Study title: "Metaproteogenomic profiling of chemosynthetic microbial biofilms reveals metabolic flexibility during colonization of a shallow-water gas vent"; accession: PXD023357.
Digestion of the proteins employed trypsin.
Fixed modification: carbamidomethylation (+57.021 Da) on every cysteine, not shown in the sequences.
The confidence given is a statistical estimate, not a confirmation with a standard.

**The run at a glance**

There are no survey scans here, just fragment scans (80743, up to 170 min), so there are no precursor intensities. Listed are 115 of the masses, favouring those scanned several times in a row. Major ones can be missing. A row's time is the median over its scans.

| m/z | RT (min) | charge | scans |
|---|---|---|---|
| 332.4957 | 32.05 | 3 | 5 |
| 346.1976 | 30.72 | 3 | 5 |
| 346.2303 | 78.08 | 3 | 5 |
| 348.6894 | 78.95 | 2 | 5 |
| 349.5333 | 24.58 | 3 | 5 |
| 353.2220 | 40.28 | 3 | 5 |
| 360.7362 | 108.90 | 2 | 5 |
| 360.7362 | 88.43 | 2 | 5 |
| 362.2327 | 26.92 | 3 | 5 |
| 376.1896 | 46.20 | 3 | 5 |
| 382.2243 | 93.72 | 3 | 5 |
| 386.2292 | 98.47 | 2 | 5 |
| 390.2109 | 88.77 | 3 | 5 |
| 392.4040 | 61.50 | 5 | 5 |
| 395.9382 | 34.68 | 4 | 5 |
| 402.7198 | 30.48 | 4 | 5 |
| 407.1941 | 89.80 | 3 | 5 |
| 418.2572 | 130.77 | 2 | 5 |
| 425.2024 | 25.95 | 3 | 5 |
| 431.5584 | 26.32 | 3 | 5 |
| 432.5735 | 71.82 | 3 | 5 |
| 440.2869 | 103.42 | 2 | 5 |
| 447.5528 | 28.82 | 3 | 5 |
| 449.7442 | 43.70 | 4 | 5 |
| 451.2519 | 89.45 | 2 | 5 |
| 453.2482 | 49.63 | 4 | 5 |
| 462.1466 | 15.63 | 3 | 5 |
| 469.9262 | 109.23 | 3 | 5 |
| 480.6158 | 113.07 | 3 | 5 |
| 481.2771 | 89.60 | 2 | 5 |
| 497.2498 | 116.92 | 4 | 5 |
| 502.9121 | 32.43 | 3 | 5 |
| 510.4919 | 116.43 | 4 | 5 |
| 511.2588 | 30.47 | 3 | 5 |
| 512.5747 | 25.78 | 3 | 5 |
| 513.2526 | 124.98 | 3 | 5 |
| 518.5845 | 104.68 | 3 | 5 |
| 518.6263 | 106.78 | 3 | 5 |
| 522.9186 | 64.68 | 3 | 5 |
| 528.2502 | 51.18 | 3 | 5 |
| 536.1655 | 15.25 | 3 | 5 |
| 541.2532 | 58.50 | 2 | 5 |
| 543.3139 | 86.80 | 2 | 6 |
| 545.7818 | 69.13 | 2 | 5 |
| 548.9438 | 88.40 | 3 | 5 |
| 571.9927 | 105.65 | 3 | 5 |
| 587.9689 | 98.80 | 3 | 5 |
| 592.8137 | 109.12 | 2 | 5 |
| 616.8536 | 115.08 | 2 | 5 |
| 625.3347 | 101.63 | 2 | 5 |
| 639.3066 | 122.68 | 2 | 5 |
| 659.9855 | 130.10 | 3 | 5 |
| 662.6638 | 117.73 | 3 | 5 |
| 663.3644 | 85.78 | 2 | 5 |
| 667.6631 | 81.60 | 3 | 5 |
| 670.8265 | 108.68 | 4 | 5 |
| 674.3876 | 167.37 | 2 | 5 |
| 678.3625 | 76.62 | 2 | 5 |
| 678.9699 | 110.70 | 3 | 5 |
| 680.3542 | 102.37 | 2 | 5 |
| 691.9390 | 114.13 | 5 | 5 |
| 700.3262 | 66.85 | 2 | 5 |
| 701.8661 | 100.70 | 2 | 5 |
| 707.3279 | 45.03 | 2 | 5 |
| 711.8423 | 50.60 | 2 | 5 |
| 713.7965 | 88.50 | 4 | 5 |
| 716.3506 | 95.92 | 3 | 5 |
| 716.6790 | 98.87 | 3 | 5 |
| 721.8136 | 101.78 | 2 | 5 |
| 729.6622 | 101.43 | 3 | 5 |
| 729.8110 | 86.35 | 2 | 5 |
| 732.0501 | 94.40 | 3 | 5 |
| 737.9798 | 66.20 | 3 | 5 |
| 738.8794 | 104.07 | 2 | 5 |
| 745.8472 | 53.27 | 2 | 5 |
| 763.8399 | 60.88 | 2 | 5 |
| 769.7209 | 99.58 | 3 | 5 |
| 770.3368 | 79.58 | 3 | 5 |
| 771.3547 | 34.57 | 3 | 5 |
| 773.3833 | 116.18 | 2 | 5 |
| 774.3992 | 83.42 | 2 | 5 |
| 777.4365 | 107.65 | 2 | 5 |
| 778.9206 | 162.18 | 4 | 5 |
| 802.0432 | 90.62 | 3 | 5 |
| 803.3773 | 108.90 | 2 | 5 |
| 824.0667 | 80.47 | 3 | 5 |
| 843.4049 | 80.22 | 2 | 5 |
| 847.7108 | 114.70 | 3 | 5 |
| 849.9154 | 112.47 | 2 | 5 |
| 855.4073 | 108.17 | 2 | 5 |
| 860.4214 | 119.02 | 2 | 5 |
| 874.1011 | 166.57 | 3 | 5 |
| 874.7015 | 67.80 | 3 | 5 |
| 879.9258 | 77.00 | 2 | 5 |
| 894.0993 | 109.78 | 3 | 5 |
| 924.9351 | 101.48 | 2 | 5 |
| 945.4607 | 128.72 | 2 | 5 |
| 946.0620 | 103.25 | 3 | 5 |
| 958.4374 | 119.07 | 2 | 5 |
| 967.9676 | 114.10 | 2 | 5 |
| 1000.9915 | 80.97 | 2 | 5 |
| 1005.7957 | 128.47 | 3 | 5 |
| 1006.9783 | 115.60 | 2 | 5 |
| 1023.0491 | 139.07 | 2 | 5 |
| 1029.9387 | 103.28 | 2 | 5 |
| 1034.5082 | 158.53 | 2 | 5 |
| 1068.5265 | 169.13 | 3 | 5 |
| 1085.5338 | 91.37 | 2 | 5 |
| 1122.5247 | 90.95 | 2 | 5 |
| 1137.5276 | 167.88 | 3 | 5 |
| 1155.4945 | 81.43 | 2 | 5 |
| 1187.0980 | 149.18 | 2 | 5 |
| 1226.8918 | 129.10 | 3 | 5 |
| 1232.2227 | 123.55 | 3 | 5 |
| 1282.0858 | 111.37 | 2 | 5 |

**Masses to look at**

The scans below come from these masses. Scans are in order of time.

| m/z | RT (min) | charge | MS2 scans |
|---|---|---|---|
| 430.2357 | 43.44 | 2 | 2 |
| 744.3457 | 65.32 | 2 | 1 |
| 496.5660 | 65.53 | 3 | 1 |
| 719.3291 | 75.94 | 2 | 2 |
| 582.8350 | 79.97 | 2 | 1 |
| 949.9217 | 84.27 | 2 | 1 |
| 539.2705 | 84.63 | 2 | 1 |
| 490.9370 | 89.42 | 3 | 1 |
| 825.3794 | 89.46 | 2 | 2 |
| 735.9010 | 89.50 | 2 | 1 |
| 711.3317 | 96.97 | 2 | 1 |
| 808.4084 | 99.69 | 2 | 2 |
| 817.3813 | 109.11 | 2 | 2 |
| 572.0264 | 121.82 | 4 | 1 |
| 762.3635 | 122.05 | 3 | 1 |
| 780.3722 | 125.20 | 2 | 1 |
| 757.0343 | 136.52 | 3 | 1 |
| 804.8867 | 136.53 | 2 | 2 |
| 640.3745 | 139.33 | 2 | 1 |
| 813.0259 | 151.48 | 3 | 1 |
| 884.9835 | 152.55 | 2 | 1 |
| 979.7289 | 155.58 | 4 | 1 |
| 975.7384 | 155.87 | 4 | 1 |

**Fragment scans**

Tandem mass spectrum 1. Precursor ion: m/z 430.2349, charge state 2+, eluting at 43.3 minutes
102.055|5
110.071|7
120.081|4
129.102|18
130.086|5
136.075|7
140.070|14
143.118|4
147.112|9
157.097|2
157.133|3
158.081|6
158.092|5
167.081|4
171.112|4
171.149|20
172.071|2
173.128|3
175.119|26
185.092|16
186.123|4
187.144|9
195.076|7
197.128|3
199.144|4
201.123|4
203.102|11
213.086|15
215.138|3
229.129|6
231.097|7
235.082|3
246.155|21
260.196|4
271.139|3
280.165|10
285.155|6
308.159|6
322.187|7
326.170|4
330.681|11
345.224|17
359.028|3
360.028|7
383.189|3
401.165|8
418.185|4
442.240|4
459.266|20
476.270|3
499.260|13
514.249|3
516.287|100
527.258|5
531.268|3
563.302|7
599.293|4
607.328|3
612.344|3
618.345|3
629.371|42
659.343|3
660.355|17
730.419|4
Peak identities: y1 +R = 175.119, y2 +A = 246.155, y3 +V = 345.224, y4 +N = 459.266, y5 +G = 516.287, y6 +L = 629.371, y7 +T = 730.419, b2 +ET = 231.097, y1-NH3 = 158.092, y2-NH3 = 229.129, y4-NH3 = 442.240, y5-NH3 = 499.260, y6-NH3 = 612.344, b2-H2O = 213.086, b3-H2O = 326.170, b4-H2O = 383.189, a1 = 102.055, a2 = 203.102, internal LG-CO = 143.118, internal LG = 171.112, internal GN = 172.071, internal TL-CO = 187.144, internal TL-H2O = 197.128, internal TL = 215.138, internal GNV = 271.139, internal LGN = 285.155
Peptide matches: {"ETLGNVAR": 0.99}

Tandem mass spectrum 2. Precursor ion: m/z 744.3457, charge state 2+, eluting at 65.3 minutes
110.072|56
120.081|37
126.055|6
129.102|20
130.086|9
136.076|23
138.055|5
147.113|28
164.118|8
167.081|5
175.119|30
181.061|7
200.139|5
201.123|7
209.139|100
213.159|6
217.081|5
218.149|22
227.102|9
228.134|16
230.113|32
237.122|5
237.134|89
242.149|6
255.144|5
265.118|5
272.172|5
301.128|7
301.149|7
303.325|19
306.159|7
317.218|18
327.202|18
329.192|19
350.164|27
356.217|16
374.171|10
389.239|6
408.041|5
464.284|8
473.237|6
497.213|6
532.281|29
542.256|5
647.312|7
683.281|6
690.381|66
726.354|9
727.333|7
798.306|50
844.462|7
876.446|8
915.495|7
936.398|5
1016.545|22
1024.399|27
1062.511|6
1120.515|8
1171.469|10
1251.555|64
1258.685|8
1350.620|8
Peak identities: y1 +K = 147.113, y2 +A = 218.149, y3 +V = 317.218, y4 +F = 464.284, y6 +PE = 690.381, y8 +AD = 876.446, y10 +ED = 1120.515, y11 +M = 1251.555, y12 +V = 1350.620, b2 +HV = 237.134, b4 +ME = 497.213, b6 +DA = 683.281, b7 +D = 798.306, b9 +PE = 1024.399, b10 +F = 1171.469, y1-H2O = 129.102, y1-NH3 = 130.086, y2-H2O = 200.139, y2-NH3 = 201.123, b3-H2O = 350.164, a2 = 209.139, internal PE = 227.102, internal PEF = 374.171, internal PEFV = 473.237, immonium H = 110.072, immonium F = 120.081
Peptide matches: {"HVMEDADPEFVAK": 0.99}

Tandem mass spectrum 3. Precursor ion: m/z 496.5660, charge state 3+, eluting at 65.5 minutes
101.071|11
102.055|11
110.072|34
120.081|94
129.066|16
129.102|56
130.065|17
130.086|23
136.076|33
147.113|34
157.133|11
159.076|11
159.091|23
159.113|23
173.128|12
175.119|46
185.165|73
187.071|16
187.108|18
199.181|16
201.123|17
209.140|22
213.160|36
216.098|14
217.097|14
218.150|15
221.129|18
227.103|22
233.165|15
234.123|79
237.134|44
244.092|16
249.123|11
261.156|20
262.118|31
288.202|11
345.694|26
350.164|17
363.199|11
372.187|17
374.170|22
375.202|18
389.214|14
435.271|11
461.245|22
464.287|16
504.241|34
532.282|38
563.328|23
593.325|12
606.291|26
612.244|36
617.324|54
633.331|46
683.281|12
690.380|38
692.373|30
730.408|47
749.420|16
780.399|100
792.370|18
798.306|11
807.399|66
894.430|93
The same neutral mass as scan 2, in a different charge state and at about the same time. Shared peaks include that scan's b2, b6, b7, y1, y2, y4 and y6.
Peak identities: y1 +K = 147.113, y2 +A = 218.150, y3²⁺ +V = 159.113, y4 +F = 464.287, y5 +E = 593.325, y6 +P = 690.380, y6²⁺ = 345.694, b2 +HV = 237.134, b5 +MED = 612.244, b6 +A = 683.281, b7 +D = 798.306, y1-H2O = 129.102, y1-NH3 = 130.086, y2-NH3 = 201.123, b3-H2O = 350.164, a2 = 209.140, internal PEF = 374.170, immonium E = 102.055, immonium H = 110.072, immonium F = 120.081
Peptide matches: {"HVMEDADPEFVAK": 0.99}

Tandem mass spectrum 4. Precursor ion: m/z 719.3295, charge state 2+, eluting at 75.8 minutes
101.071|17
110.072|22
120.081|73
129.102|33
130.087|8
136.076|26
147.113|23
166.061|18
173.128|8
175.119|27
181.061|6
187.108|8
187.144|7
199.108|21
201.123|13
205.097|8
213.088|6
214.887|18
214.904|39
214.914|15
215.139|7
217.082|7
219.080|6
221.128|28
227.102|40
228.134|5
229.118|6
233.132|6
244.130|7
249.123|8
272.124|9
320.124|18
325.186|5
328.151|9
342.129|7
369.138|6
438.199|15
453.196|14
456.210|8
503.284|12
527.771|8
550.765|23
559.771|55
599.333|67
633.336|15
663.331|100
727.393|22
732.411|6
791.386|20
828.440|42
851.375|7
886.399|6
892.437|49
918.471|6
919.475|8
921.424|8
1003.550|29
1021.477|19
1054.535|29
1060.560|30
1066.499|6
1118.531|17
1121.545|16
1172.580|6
Peak identities: y1 +R = 175.119, y3 +MM[Oxidation] = 453.196, y5 +PI = 663.331, y6 +Q = 791.386, y7 +T = 892.437, y8 +E = 1021.477, y9 +P = 1118.531, y9²⁺ = 559.771, b2 +FG = 205.097, b3 +D = 320.124, y5-CH4SO = 599.333, y6-CH4SO = 727.393, y7-CH4SO = 828.440, y9-CH4SO = 1054.535, y9-CH4SO²⁺ = 527.771, y9-H2O²⁺ = 550.765, internal PET = 328.151, internal DPE = 342.129, internal PETQ = 456.210, immonium Q = 101.071, immonium F = 120.081
Peptide matches: {"FGDPETQPIMM[Oxidation]R": 0.55, "FGDPETQPIM[Oxidation]MR": 0.45}
Localization is not certain.

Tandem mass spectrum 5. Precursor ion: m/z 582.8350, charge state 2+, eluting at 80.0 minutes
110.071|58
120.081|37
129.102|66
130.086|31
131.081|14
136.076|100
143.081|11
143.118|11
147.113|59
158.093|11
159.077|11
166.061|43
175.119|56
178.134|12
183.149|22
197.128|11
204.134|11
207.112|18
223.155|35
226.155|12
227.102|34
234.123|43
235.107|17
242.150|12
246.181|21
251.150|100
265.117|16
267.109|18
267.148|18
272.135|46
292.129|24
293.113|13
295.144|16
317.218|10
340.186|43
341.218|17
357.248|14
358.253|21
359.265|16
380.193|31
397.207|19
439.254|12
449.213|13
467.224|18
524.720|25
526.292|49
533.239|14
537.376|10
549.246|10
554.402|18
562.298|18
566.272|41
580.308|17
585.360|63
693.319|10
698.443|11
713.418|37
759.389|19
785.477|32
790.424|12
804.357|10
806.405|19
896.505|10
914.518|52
Peak identities: y1 +K = 147.113, y2 +V = 246.181, y3 +I = 359.265, y5 +PE = 585.360, y6 +I = 698.443, y7 +S = 785.477, y8 +E = 914.518, y9²⁺ +H = 526.292, b2 +LH = 251.150, b3 +E = 380.193, b4 +S = 467.224, b5 +I = 580.308, b7 +PE = 806.405, y1-H2O = 129.102, y1-NH3 = 130.086, y8-H2O = 896.505, b4-H2O = 449.213, b5-H2O = 562.298, a2 = 223.155, internal IPE = 340.186, internal PEIV = 439.254, immonium H = 110.071
Peptide matches: {"LHESIPEIVK": 0.99}

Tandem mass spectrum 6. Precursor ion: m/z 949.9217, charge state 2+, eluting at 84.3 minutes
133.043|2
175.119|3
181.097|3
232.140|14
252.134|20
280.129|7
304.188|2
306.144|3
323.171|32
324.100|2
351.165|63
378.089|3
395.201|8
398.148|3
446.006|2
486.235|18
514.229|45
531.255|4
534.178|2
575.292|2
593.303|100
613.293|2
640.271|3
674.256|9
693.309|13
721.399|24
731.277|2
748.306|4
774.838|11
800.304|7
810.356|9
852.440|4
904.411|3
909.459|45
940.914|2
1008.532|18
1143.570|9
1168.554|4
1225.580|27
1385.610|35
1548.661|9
Peak identities: y1 +R = 175.119, y2 +G = 232.140, y3 +Y = 395.201, y5 +PT = 593.303, y6 +K = 721.399, y7 +M = 852.440, y8 +G = 909.459, y9 +V = 1008.532, y10 +C = 1168.554, y11 +G = 1225.580, y11²⁺ = 613.293, y12 +C = 1385.610, y12²⁺ = 693.309, y13 +Y = 1548.661, y13²⁺ = 774.838, y14²⁺ +A = 810.356, b3 +[Gln->pyro-Glu]-QPA = 280.129, b4 +A = 351.165, b5 +Y = 514.229, b6 +C = 674.256, b7 +G = 731.277, y5-H2O = 575.292, a2 = 181.097, a3 = 252.134, a4 = 323.171, a5 = 486.235, precursor-H2O²⁺ = 940.914, internal AAY = 306.144, internal YC = 324.100, internal CGC = 378.089, immonium C(cam) = 133.043
Peptide matches: {"[Gln->pyro-Glu]-QPAAYCGCVGMKPTYGR": 0.99}

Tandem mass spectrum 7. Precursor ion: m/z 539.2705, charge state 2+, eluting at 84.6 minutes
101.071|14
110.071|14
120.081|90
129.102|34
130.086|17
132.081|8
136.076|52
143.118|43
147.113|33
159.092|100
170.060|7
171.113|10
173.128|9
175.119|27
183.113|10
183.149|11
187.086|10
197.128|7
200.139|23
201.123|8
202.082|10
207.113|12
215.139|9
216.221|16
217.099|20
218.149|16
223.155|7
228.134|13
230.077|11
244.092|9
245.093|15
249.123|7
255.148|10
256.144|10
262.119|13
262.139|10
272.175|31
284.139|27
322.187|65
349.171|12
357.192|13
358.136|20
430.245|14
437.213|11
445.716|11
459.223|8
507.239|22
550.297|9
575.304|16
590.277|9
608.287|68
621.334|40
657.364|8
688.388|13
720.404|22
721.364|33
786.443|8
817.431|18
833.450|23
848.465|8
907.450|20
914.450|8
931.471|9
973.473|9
Peak identities: y1 +R = 175.119, y2 +F = 322.187, y3 +D = 437.213, y4 +L = 550.297, y5 +A = 621.334, y6 +V = 720.404, y7 +Q = 848.465, b2 +ND = 230.077, b3 +Q = 358.136, a2 = 202.082, immonium Q = 101.071, immonium F = 120.081
Peptide matches: {"NDQVALDFR": 0.99}

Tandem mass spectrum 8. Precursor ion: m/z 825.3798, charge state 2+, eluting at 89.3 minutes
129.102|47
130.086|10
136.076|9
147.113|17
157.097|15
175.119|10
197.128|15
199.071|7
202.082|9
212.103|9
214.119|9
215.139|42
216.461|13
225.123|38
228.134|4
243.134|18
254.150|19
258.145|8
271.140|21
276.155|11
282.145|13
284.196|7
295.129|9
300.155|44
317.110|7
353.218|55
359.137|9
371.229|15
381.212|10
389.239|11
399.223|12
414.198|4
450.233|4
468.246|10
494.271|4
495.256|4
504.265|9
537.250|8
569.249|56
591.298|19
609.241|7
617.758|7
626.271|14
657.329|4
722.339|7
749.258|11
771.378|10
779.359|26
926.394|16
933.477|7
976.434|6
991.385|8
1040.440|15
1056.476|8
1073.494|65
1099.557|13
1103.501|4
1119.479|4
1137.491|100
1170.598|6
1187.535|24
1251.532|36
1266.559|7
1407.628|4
Peak identities: y1 +K = 147.113, y2 +E = 276.155, y3 +L = 389.239, y4 +D = 504.265, y5 +S = 591.298, y6 +M = 722.339, y7 +G = 779.359, y8 +M[Oxidation] = 926.394, y9 +N = 1040.440, y10 +P = 1137.491, y10²⁺ = 569.249, y11 +N = 1251.532, y11²⁺ = 626.271, y13 +GV = 1407.628, b2 +EL = 243.134, b3 +G = 300.155, b4 +V = 399.223, y1-H2O = 129.102, y1-NH3 = 130.086, y2-H2O = 258.145, y3-H2O = 371.229, y9-CH4SO = 976.434, y10-CH4SO = 1073.494, y10-H2O = 1119.479, y10-CH4SO²⁺ = 537.250, y11-CH4SO = 1187.535, y11-NH3²⁺ = 617.758, b2-H2O = 225.123, b3-H2O = 282.145, b4-H2O = 381.212, b5-H2O = 495.256, a2 = 215.139, internal GV = 157.097, internal NP = 212.103, internal VN = 214.119, internal GVN = 271.140, internal PNM[Oxidation] = 359.137
Peptide matches: {"ELGVNPNM[Oxidation]GMSDLEK": 0.99}

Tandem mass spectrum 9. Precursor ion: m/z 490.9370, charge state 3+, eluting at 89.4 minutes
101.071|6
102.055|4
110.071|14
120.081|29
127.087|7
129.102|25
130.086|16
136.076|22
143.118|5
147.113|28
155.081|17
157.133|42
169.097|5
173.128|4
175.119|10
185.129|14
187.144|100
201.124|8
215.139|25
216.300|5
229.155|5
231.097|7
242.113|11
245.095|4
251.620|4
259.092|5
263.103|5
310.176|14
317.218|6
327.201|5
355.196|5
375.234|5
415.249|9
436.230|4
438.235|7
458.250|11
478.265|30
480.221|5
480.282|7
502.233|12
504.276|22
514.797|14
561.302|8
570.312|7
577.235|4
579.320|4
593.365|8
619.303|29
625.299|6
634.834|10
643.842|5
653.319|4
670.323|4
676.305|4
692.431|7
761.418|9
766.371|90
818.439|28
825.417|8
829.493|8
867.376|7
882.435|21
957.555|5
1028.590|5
Peak identities: y1 +K = 147.113, y3 +GI = 317.218, y4 +Y = 480.282, y5 +I = 593.365, y6 +V = 692.431, y7 +H = 829.493, y7²⁺ = 415.249, y9 +GA = 957.555, y10 +A = 1028.590, y10²⁺ = 514.797, y11²⁺ +E = 579.320, y12²⁺ +E = 643.842, b2 +AL = 185.129, y1-H2O = 129.102, y1-NH3 = 130.086, y11-H2O²⁺ = 570.312, y12-H2O²⁺ = 634.834, a2 = 157.133, immonium E = 102.055, immonium H = 110.071, immonium Y = 136.076
Peptide matches: {"ALEEAGAHVIYGIK": 0.99}

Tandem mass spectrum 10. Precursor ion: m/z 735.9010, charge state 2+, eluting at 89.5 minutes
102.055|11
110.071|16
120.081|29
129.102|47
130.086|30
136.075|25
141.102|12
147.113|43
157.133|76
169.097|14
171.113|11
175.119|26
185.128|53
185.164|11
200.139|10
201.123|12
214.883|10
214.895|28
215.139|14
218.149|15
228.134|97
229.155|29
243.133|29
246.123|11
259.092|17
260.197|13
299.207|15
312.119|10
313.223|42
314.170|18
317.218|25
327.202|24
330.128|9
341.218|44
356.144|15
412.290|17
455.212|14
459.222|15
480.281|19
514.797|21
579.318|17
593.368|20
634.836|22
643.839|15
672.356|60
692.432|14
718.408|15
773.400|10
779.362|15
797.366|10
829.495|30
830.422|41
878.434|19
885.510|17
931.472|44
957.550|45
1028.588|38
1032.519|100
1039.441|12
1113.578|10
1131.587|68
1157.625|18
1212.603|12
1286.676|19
Same neutral mass as scan 9, in a different charge state and at about the same time. The peaks in common include that scan's y5, y6, y7, y9, y10, y10²⁺, y11²⁺ and y12²⁺.
Peak identities: y1 +K = 147.113, y2 +I = 260.197, y3 +G = 317.218, y4 +Y = 480.281, y5 +I = 593.368, y6 +V = 692.432, y7 +H = 829.495, y9 +GA = 957.550, y10 +A = 1028.588, y10²⁺ = 514.797, y11 +E = 1157.625, y11²⁺ = 579.318, y12 +E = 1286.676, y12²⁺ = 643.839, b2 +AL = 185.128, b3 +E = 314.170, b8 = 779.362, b9 +V = 878.434, y1-H2O = 129.102, y1-NH3 = 130.086, y3-H2O = 299.207, y12-H2O²⁺ = 634.836, a2 = 157.133, internal EEA-H2O = 312.119, internal EEA = 330.128, immonium E = 102.055, immonium H = 110.071, immonium Y = 136.075
Peptide matches: {"ALEEAGAHVIYGIK": 0.99}

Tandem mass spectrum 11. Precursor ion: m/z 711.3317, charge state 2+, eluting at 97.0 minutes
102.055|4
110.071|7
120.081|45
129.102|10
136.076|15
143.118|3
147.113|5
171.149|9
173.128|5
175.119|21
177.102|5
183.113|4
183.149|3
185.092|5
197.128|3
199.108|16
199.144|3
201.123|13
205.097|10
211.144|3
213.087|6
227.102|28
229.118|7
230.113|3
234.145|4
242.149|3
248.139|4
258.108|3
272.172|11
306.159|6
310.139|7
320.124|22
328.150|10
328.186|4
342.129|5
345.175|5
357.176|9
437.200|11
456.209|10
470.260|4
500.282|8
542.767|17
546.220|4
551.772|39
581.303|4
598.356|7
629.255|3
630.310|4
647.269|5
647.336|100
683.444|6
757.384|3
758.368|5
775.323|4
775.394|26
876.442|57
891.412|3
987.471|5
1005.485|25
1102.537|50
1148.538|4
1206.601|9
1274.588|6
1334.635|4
Peak identities: y1 +R = 175.119, y2 +M = 306.159, y3 +M = 437.200, y5 +PI = 647.336, y6 +Q = 775.394, y7 +T = 876.442, y8 +E = 1005.485, y9 +P = 1102.537, y9²⁺ = 551.772, y11 +GD = 1274.588, b2 +FG = 205.097, b3 +D = 320.124, b5 +PE = 546.220, b6 +T = 647.269, b7 +Q = 775.323, y5-NH3 = 630.310, y6-NH3 = 758.368, y8-H2O = 987.471, y9-H2O²⁺ = 542.767, b6-H2O = 629.255, a2 = 177.102, internal PI-CO = 183.149, internal DP-CO = 185.092, internal PE-CO = 199.108, internal PI = 211.144, internal DP = 213.087, internal PE = 227.102, internal TQ = 230.113, internal PET-H2O = 310.139, internal PET = 328.150, internal DPE = 342.129, internal PETQ = 456.209, immonium E = 102.055, immonium F = 120.081
Peptide matches: {"FGDPETQPIMMR": 0.99}

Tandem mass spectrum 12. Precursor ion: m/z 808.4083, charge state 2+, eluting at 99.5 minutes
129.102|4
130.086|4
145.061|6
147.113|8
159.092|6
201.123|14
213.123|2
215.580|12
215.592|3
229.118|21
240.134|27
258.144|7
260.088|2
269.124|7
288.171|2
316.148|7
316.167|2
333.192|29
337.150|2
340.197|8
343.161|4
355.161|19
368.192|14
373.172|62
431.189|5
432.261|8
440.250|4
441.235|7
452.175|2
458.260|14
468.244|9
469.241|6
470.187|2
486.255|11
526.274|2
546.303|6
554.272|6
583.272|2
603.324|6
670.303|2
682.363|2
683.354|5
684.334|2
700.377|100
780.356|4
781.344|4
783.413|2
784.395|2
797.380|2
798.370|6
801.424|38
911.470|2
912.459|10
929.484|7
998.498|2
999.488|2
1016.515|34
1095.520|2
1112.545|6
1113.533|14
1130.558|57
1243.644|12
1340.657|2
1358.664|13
Peak identities: y1 +K = 147.113, y2 +W = 333.192, y3 +V = 432.261, y4 +N = 546.303, y5 +G = 603.324, y6 +P = 700.377, y7 +T = 801.424, y8 +Q = 929.484, y9 +S = 1016.515, y10 +N = 1130.558, y11 +I = 1243.644, b2 +GS = 145.061, b4 +VE = 373.172, b5 +I = 486.255, y1-H2O = 129.102, y1-NH3 = 130.086, y2-NH3 = 316.167, y6-NH3 = 683.354, y7-H2O = 783.413, y7-NH3 = 784.395, y8-H2O = 911.470, y8-NH3 = 912.459, y9-H2O = 998.498, y9-NH3 = 999.488, y10-H2O = 1112.545, y10-NH3 = 1113.533, b4-H2O = 355.161, b5-H2O = 468.244, b6-NH3 = 583.272, b7-NH3 = 670.303, b8-H2O = 797.380, a5 = 458.260, internal VE-CO = 201.123, internal VE = 229.118, internal PGN = 269.124, internal SVE = 316.148, internal PGNV = 368.192, internal NSQT = 431.189, internal PGNVW = 554.272, immonium W = 159.092
Peptide matches: {"GSVEINSQTPGNVWK": 0.99}

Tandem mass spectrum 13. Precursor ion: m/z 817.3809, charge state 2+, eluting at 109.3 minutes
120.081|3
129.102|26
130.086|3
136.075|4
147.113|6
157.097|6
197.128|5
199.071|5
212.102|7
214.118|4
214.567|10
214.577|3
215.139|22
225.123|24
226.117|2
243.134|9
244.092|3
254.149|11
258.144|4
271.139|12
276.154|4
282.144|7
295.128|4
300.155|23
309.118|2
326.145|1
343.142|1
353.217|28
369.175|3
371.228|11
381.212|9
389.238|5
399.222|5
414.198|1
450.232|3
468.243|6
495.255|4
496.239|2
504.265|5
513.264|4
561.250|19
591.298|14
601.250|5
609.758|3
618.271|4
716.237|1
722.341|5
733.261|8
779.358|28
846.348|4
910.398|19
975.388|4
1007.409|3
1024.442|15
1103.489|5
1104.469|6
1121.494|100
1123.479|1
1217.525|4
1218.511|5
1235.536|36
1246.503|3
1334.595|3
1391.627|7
Relative to scan 8, the neutral mass is about 16.00 Da lighter. Recurring here: scan 8's b4, y1, y2, y3, y4, y5, y6 and y7. Shifted by that mass, divided by the ion's charge: that scan's y8 to 910.398, y9 to 1024.442, y10 to 1121.494, y10²⁺ to 561.250, y11 to 1235.536.
Peak identities: y1 +K = 147.113, y2 +E = 276.154, y3 +L = 389.238, y4 +D = 504.265, y5 +S = 591.298, y6 +M = 722.341, y7 +G = 779.358, y8 +M = 910.398, y9 +N = 1024.442, y10 +P = 1121.494, y10²⁺ = 561.250, y11 +N = 1235.536, y11²⁺ = 618.271, y12 +V = 1334.595, y13 +G = 1391.627, b2 +EL = 243.134, b3 +G = 300.155, b4 +V = 399.222, b5 +N = 513.264, y1-H2O = 129.102, y1-NH3 = 130.086, y2-H2O = 258.144, y3-H2O = 371.228, y9-NH3 = 1007.409, y10-H2O = 1103.489, y10-NH3 = 1104.469, y11-H2O = 1217.525, y11-NH3 = 1218.511, y11-NH3²⁺ = 609.758, b2-H2O = 225.123, b3-H2O = 282.144, b4-H2O = 381.212, b5-H2O = 495.255, b5-NH3 = 496.239, a2 = 215.139, internal GV = 157.097, internal NP = 212.102, internal VN = 214.118, internal GVN = 271.139, internal NPN = 326.145, internal PNM = 343.142
Peptide matches: {"ELGVNPNMGMSDLEK": 0.99}

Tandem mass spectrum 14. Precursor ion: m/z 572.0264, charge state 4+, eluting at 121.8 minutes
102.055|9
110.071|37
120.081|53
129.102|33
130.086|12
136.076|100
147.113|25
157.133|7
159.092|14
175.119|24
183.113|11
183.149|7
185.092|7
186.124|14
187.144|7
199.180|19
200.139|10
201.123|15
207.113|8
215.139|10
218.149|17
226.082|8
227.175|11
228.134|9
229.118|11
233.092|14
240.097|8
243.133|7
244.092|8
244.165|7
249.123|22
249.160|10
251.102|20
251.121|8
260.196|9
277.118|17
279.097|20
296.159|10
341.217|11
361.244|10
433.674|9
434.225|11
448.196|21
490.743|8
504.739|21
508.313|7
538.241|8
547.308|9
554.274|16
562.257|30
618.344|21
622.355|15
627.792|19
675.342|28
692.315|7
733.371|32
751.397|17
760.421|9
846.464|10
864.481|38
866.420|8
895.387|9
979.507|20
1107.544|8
Peak identities: y1 +R = 175.119, y5 = 562.257, y6 +L = 675.342, b4 = 538.241, b7 +IED = 895.387, b7²⁺ = 448.196, b8²⁺ +I = 504.739, b9 +V = 1107.544, b9²⁺ = 554.274, b10²⁺ +M[Oxidation] = 627.792, b11²⁺ +E = 692.315, internal NIL = 341.217, immonium E = 102.055, immonium H = 110.071
Peptide matches: {"DREHIEDIVM[Oxidation]ENILNESGR": 0.99}

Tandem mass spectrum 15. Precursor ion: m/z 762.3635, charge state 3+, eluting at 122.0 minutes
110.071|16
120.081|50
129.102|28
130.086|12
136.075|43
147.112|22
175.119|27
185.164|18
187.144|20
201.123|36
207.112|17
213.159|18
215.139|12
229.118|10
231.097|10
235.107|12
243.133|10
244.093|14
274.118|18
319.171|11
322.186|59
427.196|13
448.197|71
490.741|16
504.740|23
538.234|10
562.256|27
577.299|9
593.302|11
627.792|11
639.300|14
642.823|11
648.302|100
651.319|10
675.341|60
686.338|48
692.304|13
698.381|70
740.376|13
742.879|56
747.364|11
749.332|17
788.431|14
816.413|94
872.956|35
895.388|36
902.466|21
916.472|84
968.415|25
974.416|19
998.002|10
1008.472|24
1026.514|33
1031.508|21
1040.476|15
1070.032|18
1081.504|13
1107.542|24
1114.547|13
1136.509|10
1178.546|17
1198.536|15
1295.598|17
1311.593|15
Same neutral mass as scan 14, at another charge and at about the same time. Shared peaks include scan 14's b7, b7²⁺, b8²⁺, b9, b10²⁺, y1, y5 and y6.
Peak identities: y1 +R = 175.119, y3 +SG = 319.171, y5 +NE = 562.256, y6 +L = 675.341, y7 +I = 788.431, y8 +N = 902.466, y9 +E = 1031.508, y10 +M[Oxidation] = 1178.546, b4 = 538.234, b5 +I = 651.319, b7 +ED = 895.388, b7²⁺ = 448.197, b8 +I = 1008.472, b8²⁺ = 504.740, b9 +V = 1107.542, b10²⁺ +M[Oxidation] = 627.792, b12²⁺ +EN = 749.332, y10-CH4SO = 1114.547, immonium H = 110.071
Peptide matches: {"DREHIEDIVM[Oxidation]ENILNESGR": 0.99}

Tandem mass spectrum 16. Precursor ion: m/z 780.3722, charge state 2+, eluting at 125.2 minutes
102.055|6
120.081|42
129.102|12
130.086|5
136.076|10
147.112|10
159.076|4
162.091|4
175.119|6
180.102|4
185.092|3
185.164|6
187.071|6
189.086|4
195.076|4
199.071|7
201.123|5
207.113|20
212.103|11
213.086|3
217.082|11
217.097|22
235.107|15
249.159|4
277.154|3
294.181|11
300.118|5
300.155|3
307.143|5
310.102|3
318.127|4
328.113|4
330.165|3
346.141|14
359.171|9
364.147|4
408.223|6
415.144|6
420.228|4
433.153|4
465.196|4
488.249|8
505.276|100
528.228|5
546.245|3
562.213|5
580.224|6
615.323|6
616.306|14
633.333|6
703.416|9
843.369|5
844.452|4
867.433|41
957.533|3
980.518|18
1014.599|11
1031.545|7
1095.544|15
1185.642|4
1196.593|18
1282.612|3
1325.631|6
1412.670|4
Peak identities: y1 +K = 147.112, y2 +F = 294.181, y3 +N = 408.223, y4 +P = 505.276, y5 +Q = 633.333, y7 +SF = 867.433, y8 +L = 980.518, y9 +D = 1095.544, y10 +T = 1196.593, y11 +E = 1325.631, b2 +YA = 235.107, b3 +E = 364.147, b4 +T = 465.196, b5 +D = 580.224, y1-H2O = 129.102, y1-NH3 = 130.086, y2-NH3 = 277.154, y4-NH3 = 488.249, y5-NH3 = 616.306, b2-H2O = 217.097, b3-H2O = 346.141, b5-H2O = 562.213, a2 = 207.113, internal TD-CO = 189.086, internal TD-H2O = 199.071, internal LS = 201.123, internal PN = 212.103, internal TD = 217.082, internal TDL = 330.165, internal PNF = 359.171, immonium E = 102.055, immonium F = 120.081, immonium Y = 136.076
Peptide matches: {"YAETDLSFQPNFK": 0.99}

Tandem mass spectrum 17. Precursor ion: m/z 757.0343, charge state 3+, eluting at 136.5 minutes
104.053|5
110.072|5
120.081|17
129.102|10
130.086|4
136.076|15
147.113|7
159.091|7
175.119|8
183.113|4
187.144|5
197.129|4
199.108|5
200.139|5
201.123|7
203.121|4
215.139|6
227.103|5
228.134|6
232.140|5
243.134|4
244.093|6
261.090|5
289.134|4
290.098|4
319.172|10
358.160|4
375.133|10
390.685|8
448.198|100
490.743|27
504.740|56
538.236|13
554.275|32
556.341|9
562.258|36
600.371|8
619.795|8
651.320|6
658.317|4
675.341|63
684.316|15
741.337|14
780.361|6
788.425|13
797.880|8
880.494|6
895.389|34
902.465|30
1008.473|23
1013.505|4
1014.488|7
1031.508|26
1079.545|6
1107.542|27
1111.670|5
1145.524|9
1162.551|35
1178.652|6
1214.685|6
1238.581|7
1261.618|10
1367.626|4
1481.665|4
Compared with scan 15, this peptide measures about 15.99 Da lighter. The peaks in common include scan 15's b9, y1, y3, y5, y6, y7, y8 and y9. Shifted by that mass, divided by the ion's charge: scan 15's b10²⁺ to 619.795, b12²⁺ to 741.337, y10 to 1162.551.
Peak identities: y1 +R = 175.119, y2 +G = 232.140, y3 +S = 319.172, y5 +NE = 562.258, y6 +L = 675.341, y7 +I = 788.425, y8 +N = 902.465, y9 +E = 1031.508, y10 +M = 1162.551, y11 +V = 1261.618, b4 = 538.236, b5 +I = 651.320, b6 +E = 780.361, b6²⁺ = 390.685, b7 +D = 895.389, b7²⁺ = 448.198, b8 +I = 1008.473, b8²⁺ = 504.740, b9 +V = 1107.542, b9²⁺ = 554.275, b10 +M = 1238.581, b10²⁺ = 619.795, b11 +E = 1367.626, b11²⁺ = 684.316, b12 +N = 1481.665, b12²⁺ = 741.337, b13²⁺ +I = 797.880, y6-NH3 = 658.317, y9-H2O = 1013.505, y9-NH3 = 1014.488, y10-NH3 = 1145.524, a9 = 1079.545, internal NI-CO = 200.139, internal IE-CO = 215.139, internal NI = 228.134, internal IE = 243.134, internal EN = 244.093, internal ME = 261.090, internal IED = 358.160, internal MEN = 375.133, immonium M = 104.053, immonium H = 110.072
Peptide matches: {"DREHIEDIVMENILNESGR": 0.99}

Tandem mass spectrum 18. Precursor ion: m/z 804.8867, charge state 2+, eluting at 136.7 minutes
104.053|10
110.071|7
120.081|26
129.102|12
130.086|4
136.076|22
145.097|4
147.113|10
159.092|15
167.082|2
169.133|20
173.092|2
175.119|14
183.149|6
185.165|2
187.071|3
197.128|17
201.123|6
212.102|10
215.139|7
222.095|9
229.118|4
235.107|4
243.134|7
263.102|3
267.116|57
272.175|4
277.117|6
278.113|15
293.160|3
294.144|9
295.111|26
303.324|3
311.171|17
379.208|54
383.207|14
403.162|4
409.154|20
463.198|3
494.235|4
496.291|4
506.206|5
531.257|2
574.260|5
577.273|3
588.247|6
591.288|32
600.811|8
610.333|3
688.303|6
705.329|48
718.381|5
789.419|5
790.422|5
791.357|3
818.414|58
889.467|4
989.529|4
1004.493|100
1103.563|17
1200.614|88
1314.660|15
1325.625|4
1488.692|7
Peak identities: y1 +R = 175.119, y3 +GF = 379.208, y4 +D = 494.235, y5 +P = 591.288, y6 +N = 705.329, y7 +I = 818.414, y8 +W = 1004.493, y9 +V = 1103.563, y10 +P = 1200.614, y10²⁺ = 600.811, y11 +N = 1314.660, b2 +MY = 295.111, b3 +N = 409.154, b4 +P = 506.206, b6 +VW = 791.357, y5-NH3 = 574.260, y6-NH3 = 688.303, b5-NH3 = 588.247, a2 = 267.116, internal PV-CO = 169.133, internal PV = 197.128, internal NP = 212.102, internal YN = 278.113, internal NPV = 311.171, internal PVW = 383.207, internal PVWI = 496.291, internal PVWIN = 610.333, immonium M = 104.053, immonium F = 120.081, immonium Y = 136.076, immonium W = 159.092
Peptide matches: {"MYNPVWINPDGFR": 0.99}

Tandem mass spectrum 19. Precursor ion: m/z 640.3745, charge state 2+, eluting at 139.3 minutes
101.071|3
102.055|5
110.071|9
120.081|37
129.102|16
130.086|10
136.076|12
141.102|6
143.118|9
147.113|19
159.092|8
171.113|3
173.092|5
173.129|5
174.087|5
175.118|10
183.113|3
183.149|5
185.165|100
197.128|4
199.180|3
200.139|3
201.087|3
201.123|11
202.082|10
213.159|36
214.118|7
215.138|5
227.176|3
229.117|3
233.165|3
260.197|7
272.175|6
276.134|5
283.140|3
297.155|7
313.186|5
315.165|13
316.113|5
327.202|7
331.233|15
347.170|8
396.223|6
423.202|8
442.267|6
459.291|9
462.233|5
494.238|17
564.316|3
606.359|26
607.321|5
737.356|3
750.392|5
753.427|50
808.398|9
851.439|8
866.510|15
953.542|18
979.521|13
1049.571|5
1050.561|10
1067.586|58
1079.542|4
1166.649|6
Peak identities: y1 +K = 147.113, y2 +I = 260.197, y3 +A = 331.233, y4 +Q = 459.291, y5 +F = 606.359, y6 +F = 753.427, y7 +L = 866.510, y8 +S = 953.542, y9 +N = 1067.586, y10 +V = 1166.649, b2 +LV = 213.159, b3 +N = 327.202, y1-H2O = 129.102, y1-NH3 = 130.086, y4-NH3 = 442.267, y9-H2O = 1049.571, y9-NH3 = 1050.561, b4-H2O = 396.223, a2 = 185.165, internal SL-CO = 173.129, internal NS-CO = 174.087, internal SL-H2O = 183.113, internal SL = 201.123, internal NS = 202.082, internal VN = 214.118, internal FQ = 276.134, internal NSL-H2O = 297.155, internal QAI = 313.186, internal NSL = 315.165, internal FQA = 347.170, internal FFQ = 423.202, internal NSLF = 462.233, internal FFQA = 494.238, immonium Q = 101.071, immonium F = 120.081
Peptide matches: {"LVNSLFFQAIK": 0.99}

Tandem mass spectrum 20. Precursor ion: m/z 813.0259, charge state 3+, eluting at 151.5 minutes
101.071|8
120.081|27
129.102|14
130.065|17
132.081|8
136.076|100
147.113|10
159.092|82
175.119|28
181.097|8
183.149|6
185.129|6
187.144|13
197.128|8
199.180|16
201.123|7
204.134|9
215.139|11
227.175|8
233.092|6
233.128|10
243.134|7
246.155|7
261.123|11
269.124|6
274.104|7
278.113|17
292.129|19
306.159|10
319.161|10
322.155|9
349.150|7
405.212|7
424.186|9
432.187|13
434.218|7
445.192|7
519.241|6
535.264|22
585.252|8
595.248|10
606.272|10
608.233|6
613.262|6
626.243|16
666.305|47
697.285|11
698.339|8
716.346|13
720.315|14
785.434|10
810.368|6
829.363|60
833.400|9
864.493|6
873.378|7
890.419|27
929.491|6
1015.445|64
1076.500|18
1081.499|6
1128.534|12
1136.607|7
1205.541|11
Peak identities: y1 +R = 175.119, y2 +M = 306.159, y3 +Q = 434.218, y4 +T = 535.264, y5 +M = 666.305, y6 +Y = 829.363, y7 +W = 1015.445, y8 +I = 1128.534, b2 +YN = 278.113, b3 +A = 349.150, b5 +TY = 613.262, b7 +PY = 873.378, b4-H2O = 432.187, b5-H2O = 595.248, internal AI = 185.129, internal YP-CO = 233.128, internal YP = 261.123, internal SDA = 274.104, internal YPY = 424.186, internal PYYSD = 626.243, internal PYYSDA = 697.285, immonium Q = 101.071, immonium Y = 136.076, immonium W = 159.092
Peptide matches: {"YNATYPYYSDAIWYMTQMR": 0.99}

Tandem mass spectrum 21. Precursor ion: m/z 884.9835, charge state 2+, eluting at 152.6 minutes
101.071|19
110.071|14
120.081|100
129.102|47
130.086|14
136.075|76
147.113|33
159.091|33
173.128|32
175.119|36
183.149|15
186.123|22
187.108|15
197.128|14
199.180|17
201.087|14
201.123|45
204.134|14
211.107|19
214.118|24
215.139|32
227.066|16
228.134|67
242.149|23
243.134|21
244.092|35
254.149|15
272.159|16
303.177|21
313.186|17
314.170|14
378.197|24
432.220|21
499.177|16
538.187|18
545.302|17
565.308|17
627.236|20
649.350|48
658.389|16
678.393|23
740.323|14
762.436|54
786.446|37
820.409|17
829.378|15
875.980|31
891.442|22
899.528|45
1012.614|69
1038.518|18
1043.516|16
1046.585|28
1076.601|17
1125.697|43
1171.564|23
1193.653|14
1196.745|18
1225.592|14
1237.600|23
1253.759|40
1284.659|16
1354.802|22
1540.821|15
Peak identities: y1 +R = 175.119, y2 +Q = 303.177, y3 +E = 432.220, y4 +L = 545.302, y5 +L = 658.389, y6 +Q = 786.446, y7 +I = 899.528, y8 +L = 1012.614, y9 +I = 1125.697, y10 +A = 1196.745, y11 +G = 1253.759, y12 +T = 1354.802, b2 +QD = 244.092, b2-NH3 = 227.066, b5-NH3 = 499.177, b7-NH3 = 627.236, b8-NH3 = 740.323, a1 = 101.071, precursor-H2O²⁺ = 875.980, internal GAI = 242.149
Peptide matches: {"QDGNTGAILIQLLEQR": 0.99}
Likely also present: TGLTLLQTIYEQAYR (2+, m/z 885.48): b3 = 272.159, y6 = 829.378, y8 = 1043.516, y10 = 1284.659

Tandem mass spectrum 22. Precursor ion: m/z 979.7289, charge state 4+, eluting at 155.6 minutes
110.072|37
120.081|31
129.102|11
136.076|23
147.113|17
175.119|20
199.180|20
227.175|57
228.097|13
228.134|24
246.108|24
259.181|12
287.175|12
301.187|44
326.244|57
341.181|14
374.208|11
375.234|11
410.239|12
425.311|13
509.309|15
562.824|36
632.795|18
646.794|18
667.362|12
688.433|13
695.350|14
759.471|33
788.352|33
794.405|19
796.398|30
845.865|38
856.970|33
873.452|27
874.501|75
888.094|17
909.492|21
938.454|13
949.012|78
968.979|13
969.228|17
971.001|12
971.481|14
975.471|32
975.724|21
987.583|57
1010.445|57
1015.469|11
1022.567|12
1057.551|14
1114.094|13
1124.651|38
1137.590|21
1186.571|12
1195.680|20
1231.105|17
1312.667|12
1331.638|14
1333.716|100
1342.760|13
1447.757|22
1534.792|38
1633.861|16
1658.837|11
Peak identities: y1 +R = 175.119, y3 +LS = 375.234, y6 +TLV = 688.433, y7 +A = 759.471, y8 +D = 874.501, y9 +L = 987.583, y10 +H = 1124.651, y10²⁺ = 562.824, y11 +A = 1195.680, y16²⁺ = 856.970, y18²⁺ +PS = 949.012, y25²⁺ = 1331.638, y25³⁺ = 888.094, y27³⁺ +YV = 975.471, y33³⁺ = 1186.571, b3 +TGS = 246.108, b3-H2O = 228.097, b4-H2O = 341.181, internal LVL = 326.244, immonium H = 110.072, immonium F = 120.081, immonium Y = 136.076
Peptide matches: {"TGSITSFQAVYVPADDLTDPSPATTFAHLDATLVLSR and a calcium ion in place of two protons (+37.947 Da), position not fixed by the fragments": 0.40}

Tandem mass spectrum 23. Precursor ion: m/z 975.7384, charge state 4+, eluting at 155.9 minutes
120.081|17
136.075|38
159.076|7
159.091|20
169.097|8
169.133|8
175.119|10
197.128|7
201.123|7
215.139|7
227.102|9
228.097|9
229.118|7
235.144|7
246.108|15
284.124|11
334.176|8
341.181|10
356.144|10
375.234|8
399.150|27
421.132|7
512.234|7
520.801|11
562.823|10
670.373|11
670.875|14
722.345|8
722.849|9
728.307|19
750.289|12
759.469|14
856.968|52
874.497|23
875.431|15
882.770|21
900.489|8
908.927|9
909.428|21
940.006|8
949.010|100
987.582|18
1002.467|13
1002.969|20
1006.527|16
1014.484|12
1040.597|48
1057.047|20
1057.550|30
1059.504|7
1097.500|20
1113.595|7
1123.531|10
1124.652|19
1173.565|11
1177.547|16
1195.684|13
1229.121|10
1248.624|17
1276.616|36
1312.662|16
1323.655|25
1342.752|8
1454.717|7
Peak identities: y1 +R = 175.119, y3 +LS = 375.234, y7 = 759.469, y8 +D = 874.497, y9 +L = 987.582, y10²⁺ +H = 562.823, y11 +A = 1195.684, y12 +F = 1342.752, y16²⁺ = 856.968, y17²⁺ +S = 900.489, y18²⁺ +P = 949.010, y19²⁺ +D = 1006.527, y20²⁺ +T = 1057.047, y21²⁺ +L = 1113.595, y25²⁺ = 1323.655, y25³⁺ = 882.770, y27²⁺ +YV = 1454.717, b2 +TG = 159.076, b3 +S = 246.108, y18-H2O²⁺ = 940.006, b3-H2O = 228.097, b4-H2O = 341.181, b9-H2O = 875.431, internal PA = 169.097, internal VP-CO = 169.133, internal VP = 197.128, internal SI = 201.123, internal IT = 215.139, internal DL = 229.118, internal AVY = 334.176, internal PAD[Cation:Na]D = 421.132, immonium F = 120.081, immonium Y = 136.075, y20²⁺ M+1 = 1057.550
Peptide matches: {"TGSITSFQAVYVPADDLTDPSPATTFAHLDATLVLSR + a sodium ion in place of a proton (+21.982 Da) (site open)": 0.90}

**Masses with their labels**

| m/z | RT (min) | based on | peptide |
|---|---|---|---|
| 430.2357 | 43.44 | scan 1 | ETLGNVAR |
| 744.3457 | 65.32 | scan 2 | HVMEDADPEFVAK |
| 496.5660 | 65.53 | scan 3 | HVMEDADPEFVAK |
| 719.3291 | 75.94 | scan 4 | FGDPETQPIMM[Oxidation]R (site uncertain) |
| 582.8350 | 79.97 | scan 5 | LHESIPEIVK |
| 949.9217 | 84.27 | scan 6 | [Gln->pyro-Glu]-QPAAYCGCVGMKPTYGR |
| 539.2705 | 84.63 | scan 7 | NDQVALDFR |
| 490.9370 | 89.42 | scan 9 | ALEEAGAHVIYGIK |
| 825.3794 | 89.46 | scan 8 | ELGVNPNM[Oxidation]GMSDLEK |
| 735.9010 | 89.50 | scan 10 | ALEEAGAHVIYGIK |
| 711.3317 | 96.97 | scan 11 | FGDPETQPIMMR |
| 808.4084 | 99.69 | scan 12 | GSVEINSQTPGNVWK |
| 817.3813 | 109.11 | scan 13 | ELGVNPNMGMSDLEK |
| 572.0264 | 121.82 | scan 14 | DREHIEDIVM[Oxidation]ENILNESGR |
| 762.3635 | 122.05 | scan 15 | DREHIEDIVM[Oxidation]ENILNESGR |
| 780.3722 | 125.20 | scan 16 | YAETDLSFQPNFK |
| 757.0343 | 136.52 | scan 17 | DREHIEDIVMENILNESGR |
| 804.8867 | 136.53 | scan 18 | MYNPVWINPDGFR |
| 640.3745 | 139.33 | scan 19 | LVNSLFFQAIK |
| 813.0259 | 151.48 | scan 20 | YNATYPYYSDAIWYMTQMR |
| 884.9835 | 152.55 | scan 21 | QDGNTGAILIQLLEQR |
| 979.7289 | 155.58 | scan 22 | TGSITSFQAVYVPADDLTDPSPATTFAHLDATLVLSR with a calcium ion in place of two protons (+37.947 Da) (unlocalised) (only a guess) |
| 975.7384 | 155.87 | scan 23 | TGSITSFQAVYVPADDLTDPSPATTFAHLDATLVLSR with a sodium ion in place of a proton (+21.982 Da) (unlocalised) |